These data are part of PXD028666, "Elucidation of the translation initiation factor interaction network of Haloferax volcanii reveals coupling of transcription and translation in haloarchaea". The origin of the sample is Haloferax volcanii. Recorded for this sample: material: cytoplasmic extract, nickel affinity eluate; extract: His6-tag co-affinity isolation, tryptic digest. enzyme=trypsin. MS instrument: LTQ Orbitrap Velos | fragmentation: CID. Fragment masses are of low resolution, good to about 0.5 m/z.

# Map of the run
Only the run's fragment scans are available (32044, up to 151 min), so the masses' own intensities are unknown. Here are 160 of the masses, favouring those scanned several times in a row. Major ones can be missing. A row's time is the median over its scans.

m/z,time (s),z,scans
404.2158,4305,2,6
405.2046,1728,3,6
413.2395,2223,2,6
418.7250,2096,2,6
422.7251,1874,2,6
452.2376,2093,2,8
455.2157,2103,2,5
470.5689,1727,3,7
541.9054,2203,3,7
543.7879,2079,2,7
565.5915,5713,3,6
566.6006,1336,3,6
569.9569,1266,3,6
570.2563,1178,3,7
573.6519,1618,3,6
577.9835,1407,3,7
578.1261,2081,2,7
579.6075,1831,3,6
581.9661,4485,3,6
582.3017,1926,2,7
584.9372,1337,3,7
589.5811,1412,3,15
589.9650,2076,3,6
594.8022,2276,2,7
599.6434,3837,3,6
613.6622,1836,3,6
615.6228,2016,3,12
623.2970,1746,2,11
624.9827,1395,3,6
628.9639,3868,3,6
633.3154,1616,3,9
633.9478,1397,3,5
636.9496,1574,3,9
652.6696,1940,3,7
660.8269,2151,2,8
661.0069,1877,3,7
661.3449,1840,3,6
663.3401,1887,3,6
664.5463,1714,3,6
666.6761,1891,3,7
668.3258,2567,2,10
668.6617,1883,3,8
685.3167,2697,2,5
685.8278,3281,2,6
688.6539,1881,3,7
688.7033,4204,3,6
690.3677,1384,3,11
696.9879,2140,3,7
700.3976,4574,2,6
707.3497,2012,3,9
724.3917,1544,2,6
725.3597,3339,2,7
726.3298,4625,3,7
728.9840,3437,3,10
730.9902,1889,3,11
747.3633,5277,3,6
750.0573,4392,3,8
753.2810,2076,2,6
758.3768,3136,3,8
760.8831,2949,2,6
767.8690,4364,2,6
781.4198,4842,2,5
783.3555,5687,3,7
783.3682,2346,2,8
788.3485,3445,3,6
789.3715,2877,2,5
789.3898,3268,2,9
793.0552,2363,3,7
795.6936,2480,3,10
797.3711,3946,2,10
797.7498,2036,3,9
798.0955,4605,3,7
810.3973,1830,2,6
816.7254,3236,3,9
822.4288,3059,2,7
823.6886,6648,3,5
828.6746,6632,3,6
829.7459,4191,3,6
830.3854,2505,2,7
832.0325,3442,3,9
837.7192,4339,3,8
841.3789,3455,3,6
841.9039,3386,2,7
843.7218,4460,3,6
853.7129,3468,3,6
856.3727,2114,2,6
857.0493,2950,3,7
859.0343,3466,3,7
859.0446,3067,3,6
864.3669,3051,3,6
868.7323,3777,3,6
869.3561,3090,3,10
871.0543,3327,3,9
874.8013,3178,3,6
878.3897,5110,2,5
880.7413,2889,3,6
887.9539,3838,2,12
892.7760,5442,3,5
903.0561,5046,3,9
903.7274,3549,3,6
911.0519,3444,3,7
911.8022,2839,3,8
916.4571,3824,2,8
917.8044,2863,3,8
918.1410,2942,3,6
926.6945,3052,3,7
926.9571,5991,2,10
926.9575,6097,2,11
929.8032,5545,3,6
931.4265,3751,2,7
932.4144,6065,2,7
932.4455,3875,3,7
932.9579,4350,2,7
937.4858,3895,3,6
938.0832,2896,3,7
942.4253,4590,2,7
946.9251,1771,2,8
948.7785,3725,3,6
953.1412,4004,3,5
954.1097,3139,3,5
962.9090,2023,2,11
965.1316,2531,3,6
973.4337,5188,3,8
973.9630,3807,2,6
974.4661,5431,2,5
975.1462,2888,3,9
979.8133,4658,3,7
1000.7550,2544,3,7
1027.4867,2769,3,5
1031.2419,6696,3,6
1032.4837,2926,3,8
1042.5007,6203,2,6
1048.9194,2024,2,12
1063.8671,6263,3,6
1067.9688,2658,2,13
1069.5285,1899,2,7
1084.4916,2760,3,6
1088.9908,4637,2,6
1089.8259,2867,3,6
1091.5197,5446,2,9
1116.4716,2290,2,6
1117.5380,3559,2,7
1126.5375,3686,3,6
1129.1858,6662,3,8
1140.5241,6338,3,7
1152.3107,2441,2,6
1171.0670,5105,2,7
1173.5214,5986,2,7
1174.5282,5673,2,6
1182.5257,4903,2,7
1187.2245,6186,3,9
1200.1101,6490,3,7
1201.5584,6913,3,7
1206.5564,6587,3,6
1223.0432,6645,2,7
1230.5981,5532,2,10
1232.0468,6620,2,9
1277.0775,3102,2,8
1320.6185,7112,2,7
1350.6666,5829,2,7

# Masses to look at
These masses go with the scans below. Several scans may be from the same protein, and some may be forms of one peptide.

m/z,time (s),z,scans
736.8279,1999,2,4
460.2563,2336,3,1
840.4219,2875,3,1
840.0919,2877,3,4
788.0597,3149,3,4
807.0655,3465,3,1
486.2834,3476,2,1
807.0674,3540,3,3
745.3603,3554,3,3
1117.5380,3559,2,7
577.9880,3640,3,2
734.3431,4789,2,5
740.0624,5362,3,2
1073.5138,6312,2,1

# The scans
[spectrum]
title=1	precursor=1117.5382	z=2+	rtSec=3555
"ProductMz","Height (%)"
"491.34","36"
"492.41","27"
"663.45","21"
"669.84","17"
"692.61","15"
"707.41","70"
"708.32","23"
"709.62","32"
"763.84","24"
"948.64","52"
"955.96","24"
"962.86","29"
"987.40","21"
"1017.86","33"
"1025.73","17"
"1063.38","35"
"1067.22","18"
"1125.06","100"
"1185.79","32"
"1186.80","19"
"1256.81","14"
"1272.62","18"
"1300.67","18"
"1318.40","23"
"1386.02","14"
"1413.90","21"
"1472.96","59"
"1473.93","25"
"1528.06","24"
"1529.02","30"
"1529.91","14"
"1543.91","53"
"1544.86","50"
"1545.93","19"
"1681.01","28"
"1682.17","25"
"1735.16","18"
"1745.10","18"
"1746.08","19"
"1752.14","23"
Peak identities:
491.34: y4
707.41: y6
1185.79: y10
1272.62: y11
1386.02: y12
1472.96: y13
1543.91: y14
1681.01: y15
1752.14: y16
1025.73: y19^2
962.86: b10
1528.06: b15
763.84: y14-H2O^2
1735.16: y16-NH3
708.32: y6 iso1
1186.80: y10 iso1
1473.93: y13 iso1
1544.86: y14 iso1
1682.17: y15 iso1
Peptide: LAAQVAHASLSAYEDTDSQTR, probability 0.99
From: Peptidyl-tRNA hydrolase (pth, A0A8T5CFV9)

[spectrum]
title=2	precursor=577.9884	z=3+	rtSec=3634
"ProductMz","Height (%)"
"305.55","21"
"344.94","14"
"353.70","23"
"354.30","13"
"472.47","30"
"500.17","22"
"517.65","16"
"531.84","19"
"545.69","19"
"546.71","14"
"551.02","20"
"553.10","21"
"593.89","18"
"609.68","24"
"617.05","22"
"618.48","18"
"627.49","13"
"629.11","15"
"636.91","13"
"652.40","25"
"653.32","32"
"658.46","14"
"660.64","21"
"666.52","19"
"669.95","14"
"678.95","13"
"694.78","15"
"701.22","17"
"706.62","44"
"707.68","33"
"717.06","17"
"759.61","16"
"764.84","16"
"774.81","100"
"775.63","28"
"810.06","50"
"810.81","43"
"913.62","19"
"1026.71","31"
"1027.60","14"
Peak identities:
472.47: y4
609.68: y5
305.55: y5^2
706.62: y6
617.05: y11^2
652.40: y12^2
717.06: y13^2
774.81: y14^2
810.06: y15^2
913.62: b9
1026.71: b10
666.52: b13^2
1027.60: b10 iso1
Peptide: LADEAERAGIPHAIIR, probability 0.99
From: Peptidyl-tRNA hydrolase (pth, A0A8T5CFV9)

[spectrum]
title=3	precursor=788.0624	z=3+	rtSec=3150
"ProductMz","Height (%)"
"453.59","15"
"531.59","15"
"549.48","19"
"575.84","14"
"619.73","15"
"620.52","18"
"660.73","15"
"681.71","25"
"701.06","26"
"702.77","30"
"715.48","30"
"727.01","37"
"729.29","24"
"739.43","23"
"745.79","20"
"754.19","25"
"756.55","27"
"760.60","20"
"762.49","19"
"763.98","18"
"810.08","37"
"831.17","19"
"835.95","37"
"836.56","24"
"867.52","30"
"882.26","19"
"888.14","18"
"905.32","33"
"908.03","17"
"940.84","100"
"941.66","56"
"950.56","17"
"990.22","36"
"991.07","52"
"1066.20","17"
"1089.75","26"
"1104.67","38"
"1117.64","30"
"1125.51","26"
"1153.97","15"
Peak identities:
950.56: y8
701.06: y12^2
836.56: y15^2
905.32: y16^2
940.84: y17^2
990.22: y18^2
1089.75: y20^2
727.01: y20^3
1125.51: y21^2
762.49: b8
Peptide: LAAQVAHASLSAYEDTDSQTRK, probability 0.99
From: Peptidyl-tRNA hydrolase (pth, A0A8T5CFV9)

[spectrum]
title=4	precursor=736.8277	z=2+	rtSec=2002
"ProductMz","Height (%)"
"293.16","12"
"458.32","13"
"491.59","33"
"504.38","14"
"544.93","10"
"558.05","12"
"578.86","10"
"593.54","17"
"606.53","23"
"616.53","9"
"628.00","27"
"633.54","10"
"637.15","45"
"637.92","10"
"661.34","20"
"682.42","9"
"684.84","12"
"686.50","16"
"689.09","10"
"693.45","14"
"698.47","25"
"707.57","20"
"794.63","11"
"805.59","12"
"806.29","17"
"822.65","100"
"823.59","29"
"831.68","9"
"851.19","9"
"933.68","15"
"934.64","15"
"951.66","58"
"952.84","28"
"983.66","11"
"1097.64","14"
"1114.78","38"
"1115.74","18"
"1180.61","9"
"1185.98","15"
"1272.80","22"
Compared with scan 1, this peptide measures about 761.42 Da lighter. The peaks in common include scan 1's y4, y6 and y11.
Peak identities:
491.59: y4
606.53: y5
707.57: y6
822.65: y7
951.66: y8
1114.78: y9
558.05: y9^2
593.54: y10^2
1272.80: y11
637.15: y11^2
805.59: y7-NH3
933.68: y8-H2O
1097.64: y9-NH3
633.54: b6-H2O
823.59: y7 iso1
952.84: y8 iso1
1115.74: y9 iso1
Peptide: SLSAYEDTDSQTR, probability 0.99
From: Peptidyl-tRNA hydrolase (pth, A0A8T5CFV9)

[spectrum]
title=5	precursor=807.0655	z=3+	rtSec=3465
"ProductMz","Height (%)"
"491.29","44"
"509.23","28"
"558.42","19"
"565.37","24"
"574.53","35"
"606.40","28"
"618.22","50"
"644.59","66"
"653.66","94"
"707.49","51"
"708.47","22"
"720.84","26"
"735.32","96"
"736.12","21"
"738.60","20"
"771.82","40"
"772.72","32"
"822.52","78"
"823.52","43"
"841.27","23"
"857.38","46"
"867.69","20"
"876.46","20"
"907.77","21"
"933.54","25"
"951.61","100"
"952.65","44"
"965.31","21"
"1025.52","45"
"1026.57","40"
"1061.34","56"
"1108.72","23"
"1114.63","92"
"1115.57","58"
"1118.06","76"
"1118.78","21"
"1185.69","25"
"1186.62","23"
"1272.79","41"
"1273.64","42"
Against scan 1, this peptide measures about 185.11 Da heavier. The peaks in common include scan 1's y4, y6, y10, y11 and y19^2.
Peak identities:
491.29: y4
606.40: y5
707.49: y6
822.52: y7
951.61: y8
1114.63: y9
1185.69: y10
1272.79: y11
841.27: y15^2
876.46: y16^2
1025.52: y19^2
1061.34: y20^2
574.53: b12^2
618.22: b13^2
653.66: b14^2
735.32: b15^2
857.38: b17^2
907.77: b18^2
965.31: b19^2
933.54: y8-H2O
867.69: y16-H2O^2
1108.72: y21-H2O^2
708.47: y6 iso1
823.52: y7 iso1
952.65: y8 iso1
1115.57: y9 iso1
1186.62: y10 iso1
Peptide: GKLAAQVAHASLSAYEDTDSQTR, probability 0.99
From: Peptidyl-tRNA hydrolase (pth, A0A8T5CFV9)

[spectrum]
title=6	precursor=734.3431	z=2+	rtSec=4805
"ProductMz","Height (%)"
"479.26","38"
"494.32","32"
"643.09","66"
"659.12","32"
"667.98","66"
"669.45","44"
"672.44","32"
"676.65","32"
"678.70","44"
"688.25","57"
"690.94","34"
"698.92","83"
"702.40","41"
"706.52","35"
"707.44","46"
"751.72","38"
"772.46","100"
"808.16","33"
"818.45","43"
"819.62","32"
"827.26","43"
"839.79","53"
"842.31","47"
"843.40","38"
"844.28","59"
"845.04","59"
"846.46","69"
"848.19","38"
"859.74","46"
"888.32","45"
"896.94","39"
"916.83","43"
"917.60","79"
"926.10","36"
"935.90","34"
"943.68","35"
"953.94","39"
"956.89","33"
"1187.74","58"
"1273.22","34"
Peak identities: no ion series assigned
Peptide: no reliable match

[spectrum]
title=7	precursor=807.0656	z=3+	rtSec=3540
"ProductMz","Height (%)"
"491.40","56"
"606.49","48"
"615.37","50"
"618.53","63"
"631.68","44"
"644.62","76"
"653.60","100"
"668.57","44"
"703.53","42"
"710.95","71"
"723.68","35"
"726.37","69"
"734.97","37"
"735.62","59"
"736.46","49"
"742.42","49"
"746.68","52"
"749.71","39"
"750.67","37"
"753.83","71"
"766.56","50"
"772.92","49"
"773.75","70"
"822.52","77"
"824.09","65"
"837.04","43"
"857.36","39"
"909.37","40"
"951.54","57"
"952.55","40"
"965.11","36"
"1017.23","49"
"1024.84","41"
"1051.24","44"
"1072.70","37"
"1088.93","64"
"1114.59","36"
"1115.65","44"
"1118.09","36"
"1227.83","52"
The same precursor as scan 5. Recurring here: that scan's b15^2, b17^2, b19^2, y4, y5, y7, y8 and y9.
Peak identities:
491.40: y4
606.49: y5
822.52: y7
951.54: y8
1114.59: y9
668.57: b7
653.60: b14^2
734.97: b15^2
857.36: b17^2
965.11: b19^2
1072.70: b21^2
952.55: y8 iso1
Peptide: GKLAAQVAHASLSAYEDTDSQTR, probability 0.90
From: Peptidyl-tRNA hydrolase (pth, A0A8T5CFV9)

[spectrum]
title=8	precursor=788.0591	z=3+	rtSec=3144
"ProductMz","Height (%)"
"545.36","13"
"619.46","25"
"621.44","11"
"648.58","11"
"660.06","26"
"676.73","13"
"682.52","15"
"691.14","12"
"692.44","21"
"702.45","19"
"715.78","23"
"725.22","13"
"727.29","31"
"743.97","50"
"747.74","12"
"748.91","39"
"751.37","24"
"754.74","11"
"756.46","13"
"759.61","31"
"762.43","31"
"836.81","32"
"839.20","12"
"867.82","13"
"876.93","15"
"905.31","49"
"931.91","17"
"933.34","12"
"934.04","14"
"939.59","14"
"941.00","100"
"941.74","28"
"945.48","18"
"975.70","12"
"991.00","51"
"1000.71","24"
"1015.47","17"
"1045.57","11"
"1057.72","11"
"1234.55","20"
The same precursor as scan 3 and at about the same time. The peaks in common include scan 3's b8, y15^2 and y16^2.
Peak identities:
619.46: y5
836.81: y15^2
905.31: y16^2
762.43: b8
933.34: y8-NH3
945.48: b10-NH3
Peptide: LAAQVAHASLSAYEDTDSQTRK, probability 0.60
From: Peptidyl-tRNA hydrolase (pth, A0A8T5CFV9), if the peptide is right

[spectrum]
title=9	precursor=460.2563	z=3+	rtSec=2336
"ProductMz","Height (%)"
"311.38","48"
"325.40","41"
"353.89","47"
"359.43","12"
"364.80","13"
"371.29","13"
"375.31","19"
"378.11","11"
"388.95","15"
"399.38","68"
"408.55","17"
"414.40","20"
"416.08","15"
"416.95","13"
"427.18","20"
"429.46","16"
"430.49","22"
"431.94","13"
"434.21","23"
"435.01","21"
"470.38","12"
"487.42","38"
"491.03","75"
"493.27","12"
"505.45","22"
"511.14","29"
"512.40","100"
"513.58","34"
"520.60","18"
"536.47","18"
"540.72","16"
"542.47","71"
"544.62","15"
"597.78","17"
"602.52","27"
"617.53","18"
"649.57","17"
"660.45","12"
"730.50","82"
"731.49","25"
Peak identities:
359.43: y3
487.42: y4
602.52: y5
730.50: y7
491.03: y9^2
399.38: b3
512.40: b4
649.57: b5
325.40: b5^2
353.89: b6^2
511.14: b9^2
470.38: y4-NH3
513.58: b4 iso1
731.49: y7 iso1
Peptide: RLEIHGADQIAR, probability 0.99
From: Small ribosomal subunit protein uS10 (rps10, A0A8T5BYE9)

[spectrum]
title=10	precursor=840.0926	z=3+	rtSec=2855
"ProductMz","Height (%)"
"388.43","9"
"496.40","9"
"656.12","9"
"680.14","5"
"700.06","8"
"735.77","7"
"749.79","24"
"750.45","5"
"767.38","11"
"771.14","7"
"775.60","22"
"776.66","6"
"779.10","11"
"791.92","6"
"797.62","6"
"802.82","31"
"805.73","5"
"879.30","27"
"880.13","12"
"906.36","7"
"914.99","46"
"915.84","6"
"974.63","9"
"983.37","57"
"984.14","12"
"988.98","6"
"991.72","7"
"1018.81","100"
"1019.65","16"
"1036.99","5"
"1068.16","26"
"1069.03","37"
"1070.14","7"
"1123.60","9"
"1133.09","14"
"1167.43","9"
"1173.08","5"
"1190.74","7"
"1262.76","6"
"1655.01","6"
Compared with scan 3, this peptide measures about 156.09 Da heavier. Shifted by that mass, divided by the ion's charge: scan 3's y12^2 to 779.10 (y13^2 here), y16^2 to 983.37 (y17^2 here), y17^2 to 1018.81 (y18^2 here), y18^2 to 1068.16 (y19^2 here), y20^2 to 1167.43 (y21^2 here).
Peak identities:
775.60: y6
388.43: y6^2
991.72: y8
496.40: y8^2
700.06: y11^2
735.77: y12^2
779.10: y13^2
879.30: y15^2
983.37: y17^2
656.12: y17^3
1018.81: y18^2
1068.16: y19^2
1167.43: y21^2
802.82: y22^3
776.66: y6 iso1
Peptide: LAAQVAHASLSAYEDTDSQTRKR, probability 0.99
From: Peptidyl-tRNA hydrolase (pth, A0A8T5CFV9)

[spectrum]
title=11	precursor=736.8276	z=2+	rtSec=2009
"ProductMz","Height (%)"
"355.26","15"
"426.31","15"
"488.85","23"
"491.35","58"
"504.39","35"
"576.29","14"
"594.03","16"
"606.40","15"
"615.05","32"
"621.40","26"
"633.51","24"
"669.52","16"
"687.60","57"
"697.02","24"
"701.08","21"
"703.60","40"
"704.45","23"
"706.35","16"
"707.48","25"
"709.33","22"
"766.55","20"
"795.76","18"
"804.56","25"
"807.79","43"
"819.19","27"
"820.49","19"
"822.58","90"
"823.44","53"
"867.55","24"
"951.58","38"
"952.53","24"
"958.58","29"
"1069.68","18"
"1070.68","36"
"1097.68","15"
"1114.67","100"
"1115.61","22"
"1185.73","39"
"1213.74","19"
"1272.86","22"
Same precursor as scan 4 and at about the same time. The peaks in common include scan 4's y4, y5, y6, y7, y8, y9 and y11.
Peak identities:
491.35: y4
606.40: y5
707.48: y6
822.58: y7
951.58: y8
1114.67: y9
1185.73: y10
1272.86: y11
766.55: b7
867.55: b8
1069.68: b10
804.56: y7-H2O
1097.68: y9-NH3
504.39: b5-H2O
633.51: b6-H2O
823.44: y7 iso1
952.53: y8 iso1
1115.61: y9 iso1
Peptide: SLSAYEDTDSQTR, probability 0.99
From: Peptidyl-tRNA hydrolase (pth, A0A8T5CFV9)

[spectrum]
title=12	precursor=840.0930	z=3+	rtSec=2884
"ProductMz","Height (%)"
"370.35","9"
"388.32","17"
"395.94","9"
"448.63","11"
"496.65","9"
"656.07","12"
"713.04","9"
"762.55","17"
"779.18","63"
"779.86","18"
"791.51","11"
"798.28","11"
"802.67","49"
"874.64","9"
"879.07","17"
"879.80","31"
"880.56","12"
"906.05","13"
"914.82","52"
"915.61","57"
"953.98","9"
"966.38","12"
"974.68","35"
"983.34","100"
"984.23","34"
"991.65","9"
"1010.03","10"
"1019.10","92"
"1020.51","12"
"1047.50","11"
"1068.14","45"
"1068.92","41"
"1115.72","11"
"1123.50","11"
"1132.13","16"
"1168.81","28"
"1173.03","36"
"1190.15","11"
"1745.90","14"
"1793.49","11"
The same precursor as scan 10 and at about the same time. Shared peaks include that scan's y8, y8^2, y13^2, y15^2, y17^2, y17^3, y19^2 and y22^3.
Peak identities:
388.32: y6^2
991.65: y8
496.65: y8^2
779.18: y13^2
879.07: y15^2
914.82: y16^2
983.34: y17^2
656.07: y17^3
1068.14: y19^2
1132.13: y20^2
802.67: y22^3
762.55: b8
915.61: b18^2
1173.03: b22^2
1123.50: y20-NH3^2 or y20-H2O^2
Peptide: LAAQVAHASLSAYEDTDSQTRKR, probability 0.90
From: Peptidyl-tRNA hydrolase (pth, A0A8T5CFV9)

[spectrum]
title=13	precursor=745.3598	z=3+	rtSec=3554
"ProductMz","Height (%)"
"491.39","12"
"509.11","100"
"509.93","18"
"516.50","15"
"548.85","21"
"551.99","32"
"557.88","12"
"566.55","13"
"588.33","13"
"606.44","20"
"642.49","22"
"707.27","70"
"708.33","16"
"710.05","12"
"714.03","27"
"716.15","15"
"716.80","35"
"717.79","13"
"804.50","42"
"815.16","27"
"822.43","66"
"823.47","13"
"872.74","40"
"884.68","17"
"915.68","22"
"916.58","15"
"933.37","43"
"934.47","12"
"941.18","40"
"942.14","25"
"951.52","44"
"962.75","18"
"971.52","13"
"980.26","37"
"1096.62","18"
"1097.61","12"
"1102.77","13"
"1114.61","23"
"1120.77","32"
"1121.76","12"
Relative to scan 5, this peptide measures about 185.12 Da lighter. Shared peaks include that scan's y4, y5, y7, y8 and y9. Shifted by that mass, divided by the ion's charge: that scan's b15^2 to 642.49 (b13^2 here), b18^2 to 815.16 (b16^2 here), b19^2 to 872.74 (b17^2 here).
Peak identities:
491.39: y4
606.44: y5
822.43: y7
951.52: y8
1114.61: y9
557.88: y9^2
962.75: b10
1120.77: b12
642.49: b13^2
815.16: b16^2
872.74: b17^2
980.26: b19^2
804.50: y7-H2O
1096.62: y9-H2O
516.50: b11-H2O^2
1102.77: b12-H2O
551.99: b12-H2O^2
707.27: b14^2 or y6
823.47: y7 iso1
1121.76: b12 iso1
Peptide: LAAQVAHASLSAYEDTDSQTR, probability 0.90
From: Peptidyl-tRNA hydrolase (pth, A0A8T5CFV9)

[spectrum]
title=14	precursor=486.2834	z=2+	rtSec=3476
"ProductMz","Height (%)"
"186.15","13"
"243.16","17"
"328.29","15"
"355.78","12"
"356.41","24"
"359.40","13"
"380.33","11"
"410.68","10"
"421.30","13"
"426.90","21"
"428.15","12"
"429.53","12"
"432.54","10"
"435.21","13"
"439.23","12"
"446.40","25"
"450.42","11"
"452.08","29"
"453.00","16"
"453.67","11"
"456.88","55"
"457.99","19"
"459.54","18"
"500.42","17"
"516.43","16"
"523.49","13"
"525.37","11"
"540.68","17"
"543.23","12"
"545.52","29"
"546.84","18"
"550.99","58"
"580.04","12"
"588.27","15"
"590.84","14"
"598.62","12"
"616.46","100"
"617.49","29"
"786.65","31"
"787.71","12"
Peak identities:
359.40: y3
446.40: y4
545.52: y5
616.46: y6
786.65: y8
186.15: b2
243.16: b3
356.41: b4
328.29: a4
617.49: y6 iso1
787.71: y8 iso1
Peptide: NAGIAVSLAR, probability 0.99
From: Probable bifunctional folylpolyglutamate synthase/dihydropteroate synthase (folCP, D4GW05)

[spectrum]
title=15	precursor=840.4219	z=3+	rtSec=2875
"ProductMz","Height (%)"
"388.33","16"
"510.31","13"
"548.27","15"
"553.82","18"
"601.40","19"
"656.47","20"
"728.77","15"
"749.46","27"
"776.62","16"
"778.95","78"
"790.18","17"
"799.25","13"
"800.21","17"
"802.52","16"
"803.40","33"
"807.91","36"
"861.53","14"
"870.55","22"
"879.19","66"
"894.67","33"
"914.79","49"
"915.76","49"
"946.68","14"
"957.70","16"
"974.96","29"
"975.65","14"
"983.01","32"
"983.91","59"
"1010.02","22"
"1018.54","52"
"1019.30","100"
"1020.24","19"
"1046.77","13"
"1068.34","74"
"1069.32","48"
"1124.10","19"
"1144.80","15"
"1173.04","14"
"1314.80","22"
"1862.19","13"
Against scan 12, this peptide measures about 0.99 Da heavier. The peaks in common include scan 12's b22^2, y6^2, y13^2, y15^2, y16^2, y17^2 and y19^2.
Peak identities:
388.33: y6^2
553.82: y9^2
778.95: y13^2
879.19: y15^2
914.79: y16^2
983.01: y17^2
1018.54: y18^2
1068.34: y19^2
1173.04: b22^2
Peptide: LAAQ[Deamidated]VAHASLSAYEDTDSQTRKR, probability 0.60; or LAAQVAHASLSAYEDTDSQTRKR with an M+1 precursor, probability 0.15
From: Peptidyl-tRNA hydrolase (pth, A0A8T5CFV9), if the peptide is right

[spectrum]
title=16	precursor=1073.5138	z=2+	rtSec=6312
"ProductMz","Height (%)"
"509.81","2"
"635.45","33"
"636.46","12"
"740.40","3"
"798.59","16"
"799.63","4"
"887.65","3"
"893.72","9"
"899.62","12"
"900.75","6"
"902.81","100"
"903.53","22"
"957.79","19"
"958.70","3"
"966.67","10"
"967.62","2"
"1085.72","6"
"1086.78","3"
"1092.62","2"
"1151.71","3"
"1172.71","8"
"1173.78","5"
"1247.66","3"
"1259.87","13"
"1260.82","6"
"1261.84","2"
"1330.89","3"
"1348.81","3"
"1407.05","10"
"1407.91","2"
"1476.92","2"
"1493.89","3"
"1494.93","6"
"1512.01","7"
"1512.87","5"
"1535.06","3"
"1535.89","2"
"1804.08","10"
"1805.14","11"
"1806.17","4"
Peak identities:
635.45: y5
798.59: y6
899.62: y7
1085.72: y8
1172.71: y9
1259.87: y10
1407.05: y11
1535.06: y12
1804.08: y15
902.81: y15^2
966.67: y16^2
740.40: b7
887.65: b8
1247.66: b11
1348.81: b12
1512.01: b13
893.72: y15-H2O^2
1330.89: b12-H2O
1493.89: b13-H2O
1494.93: b13-NH3
957.79: y16-H2O^2 or b9-NH3
636.46: y5 iso1
799.63: y6 iso1
900.75: y7 iso1
1086.78: y8 iso1
1173.78: y9 iso1
1260.82: y10 iso1
1407.91: y11 iso1
1512.87: b13 iso1
1535.89: y12 iso1
1805.14: y15 iso1
Peptide: TLQPGDQFSSWTYPVYTR, probability 0.99
From: Small ribosomal subunit protein uS10 (rps10, A0A8T5BYE9)

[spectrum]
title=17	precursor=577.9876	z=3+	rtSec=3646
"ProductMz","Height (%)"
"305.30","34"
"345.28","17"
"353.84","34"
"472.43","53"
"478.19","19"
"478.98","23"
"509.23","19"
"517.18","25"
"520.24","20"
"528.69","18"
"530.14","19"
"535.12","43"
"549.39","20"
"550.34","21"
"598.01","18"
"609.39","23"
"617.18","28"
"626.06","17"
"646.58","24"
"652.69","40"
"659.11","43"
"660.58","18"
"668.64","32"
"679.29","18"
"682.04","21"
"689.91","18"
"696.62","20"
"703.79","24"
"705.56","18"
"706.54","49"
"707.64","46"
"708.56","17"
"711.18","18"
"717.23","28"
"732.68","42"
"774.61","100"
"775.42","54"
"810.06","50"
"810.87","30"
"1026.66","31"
The same precursor as scan 2 and at about the same time. The peaks in common include that scan's y5, y5^2, y6, y11^2, y12^2, y13^2, y14^2 and y15^2.
Peak identities:
472.43: y4
609.39: y5
305.30: y5^2
706.54: y6
353.84: y6^2
617.18: y11^2
652.69: y12^2
717.23: y13^2
774.61: y14^2
810.06: y15^2
1026.66: b10
520.24: b15^3
Peptide: LADEAERAGIPHAIIR, probability 0.99
From: Peptidyl-tRNA hydrolase (pth, A0A8T5CFV9)

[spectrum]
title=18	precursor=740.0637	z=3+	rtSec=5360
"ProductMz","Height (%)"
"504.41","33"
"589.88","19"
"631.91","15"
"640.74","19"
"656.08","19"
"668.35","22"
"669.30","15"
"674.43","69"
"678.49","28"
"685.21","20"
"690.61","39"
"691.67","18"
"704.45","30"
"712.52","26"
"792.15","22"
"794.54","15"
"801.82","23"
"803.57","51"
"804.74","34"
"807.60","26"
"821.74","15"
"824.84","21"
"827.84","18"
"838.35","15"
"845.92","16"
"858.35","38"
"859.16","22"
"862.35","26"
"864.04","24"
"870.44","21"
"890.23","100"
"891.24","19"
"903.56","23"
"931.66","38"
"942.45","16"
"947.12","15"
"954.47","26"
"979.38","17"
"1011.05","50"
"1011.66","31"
Peak identities:
504.41: y4
690.61: y6
803.57: y7
931.66: y8
704.45: y12^2
890.23: y16^2
954.47: y17^2
674.43: y18^3
858.35: b16^2
794.54: b8-NH3
691.67: y6 iso1
804.74: y7 iso1
Peptide: VVLKANGESELFKLADEAER, probability 0.90
From: Peptidyl-tRNA hydrolase (pth, A0A8T5CFV9)

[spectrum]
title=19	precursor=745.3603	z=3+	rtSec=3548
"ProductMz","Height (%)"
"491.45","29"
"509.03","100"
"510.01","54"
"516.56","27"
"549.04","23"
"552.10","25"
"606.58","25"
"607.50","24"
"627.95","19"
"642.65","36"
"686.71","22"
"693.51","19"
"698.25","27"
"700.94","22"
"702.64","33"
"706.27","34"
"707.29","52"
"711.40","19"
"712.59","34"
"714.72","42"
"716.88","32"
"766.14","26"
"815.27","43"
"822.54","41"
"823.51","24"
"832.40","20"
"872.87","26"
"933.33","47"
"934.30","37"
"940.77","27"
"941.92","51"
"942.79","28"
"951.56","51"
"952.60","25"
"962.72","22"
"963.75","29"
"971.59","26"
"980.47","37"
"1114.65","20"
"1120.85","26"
Same precursor as scan 13 and at about the same time. Shared peaks include scan 13's b13^2, b16^2, b17^2, y4, y5, y7, y8 and y9.
Peak identities:
491.45: y4
606.58: y5
822.54: y7
951.56: y8
1114.65: y9
693.51: y12^2
962.72: b10
1120.85: b12
642.65: b13^2
815.27: b16^2
872.87: b17^2
627.95: y11-H2O^2
516.56: b11-H2O^2
552.10: b12-H2O^2
698.25: b14-H2O^2
707.29: b14^2 or y6
823.51: y7 iso1
952.60: y8 iso1
Peptide: LAAQVAHASLSAYEDTDSQTR, probability 0.90
From: Peptidyl-tRNA hydrolase (pth, A0A8T5CFV9)

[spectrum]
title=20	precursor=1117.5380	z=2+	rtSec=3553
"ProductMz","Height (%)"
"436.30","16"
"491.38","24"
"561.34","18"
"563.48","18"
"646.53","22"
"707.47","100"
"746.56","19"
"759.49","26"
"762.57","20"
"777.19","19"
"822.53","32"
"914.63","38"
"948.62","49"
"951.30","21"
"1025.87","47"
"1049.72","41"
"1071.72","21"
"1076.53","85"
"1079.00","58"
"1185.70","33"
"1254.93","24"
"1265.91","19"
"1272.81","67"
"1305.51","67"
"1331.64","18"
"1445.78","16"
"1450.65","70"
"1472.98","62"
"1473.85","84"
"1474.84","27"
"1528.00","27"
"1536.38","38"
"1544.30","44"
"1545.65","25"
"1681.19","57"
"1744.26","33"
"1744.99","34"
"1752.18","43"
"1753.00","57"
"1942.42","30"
The same precursor as scan 1 and at about the same time. The peaks in common include that scan's y4, y6, y10, y11, y13, y15, y16 and y19^2.
Peak identities:
491.38: y4
707.47: y6
822.53: y7
1185.70: y10
1272.81: y11
1472.98: y13
1681.19: y15
1752.18: y16
1025.87: y19^2
762.57: b8
1049.72: b11
1528.00: b15
1744.26: b17
1265.91: b13-H2O
1753.00: y16 iso1
Peptide: LAAQVAHASLSAYEDTDSQTR, probability 0.99
From: Peptidyl-tRNA hydrolase (pth, A0A8T5CFV9)

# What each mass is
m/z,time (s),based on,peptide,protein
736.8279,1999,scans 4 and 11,SLSAYEDTDSQTR,pth
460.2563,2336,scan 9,RLEIHGADQIAR,rps10
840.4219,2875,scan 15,LAAQ[Deamidated]VAHASLSAYEDTDSQTRKR (uncertain),"pth, if the peptide is right"
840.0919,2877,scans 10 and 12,LAAQVAHASLSAYEDTDSQTRKR,pth
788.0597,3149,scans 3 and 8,LAAQVAHASLSAYEDTDSQTRK,pth
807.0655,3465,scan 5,GKLAAQVAHASLSAYEDTDSQTR,pth
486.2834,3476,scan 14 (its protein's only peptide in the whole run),NAGIAVSLAR,folCP (rests on one peptide)
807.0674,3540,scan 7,GKLAAQVAHASLSAYEDTDSQTR,pth
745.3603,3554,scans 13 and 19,LAAQVAHASLSAYEDTDSQTR,pth
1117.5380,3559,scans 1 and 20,LAAQVAHASLSAYEDTDSQTR,pth
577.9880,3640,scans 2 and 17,LADEAERAGIPHAIIR,pth
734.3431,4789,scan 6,unassigned,-
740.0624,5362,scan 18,VVLKANGESELFKLADEAER,pth
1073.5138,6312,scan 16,TLQPGDQFSSWTYPVYTR,rps10

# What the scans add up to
- Scans 1, 2, 3, 4, 5, 7, 10, 11, 12, 13, 17, 18, 19 and 20: 7 peptides of Peptidyl-tRNA hydrolase (pth, A0A8T5CFV9). These scans cover residues 16-40 and 49-77 of its 112 residues. Scans 8 and 15 may belong here too.
- Scans 9 and 16: 2 peptides of Small ribosomal subunit protein uS10 (rps10, A0A8T5BYE9). These scans cover residues 53-82 of its 109 residues.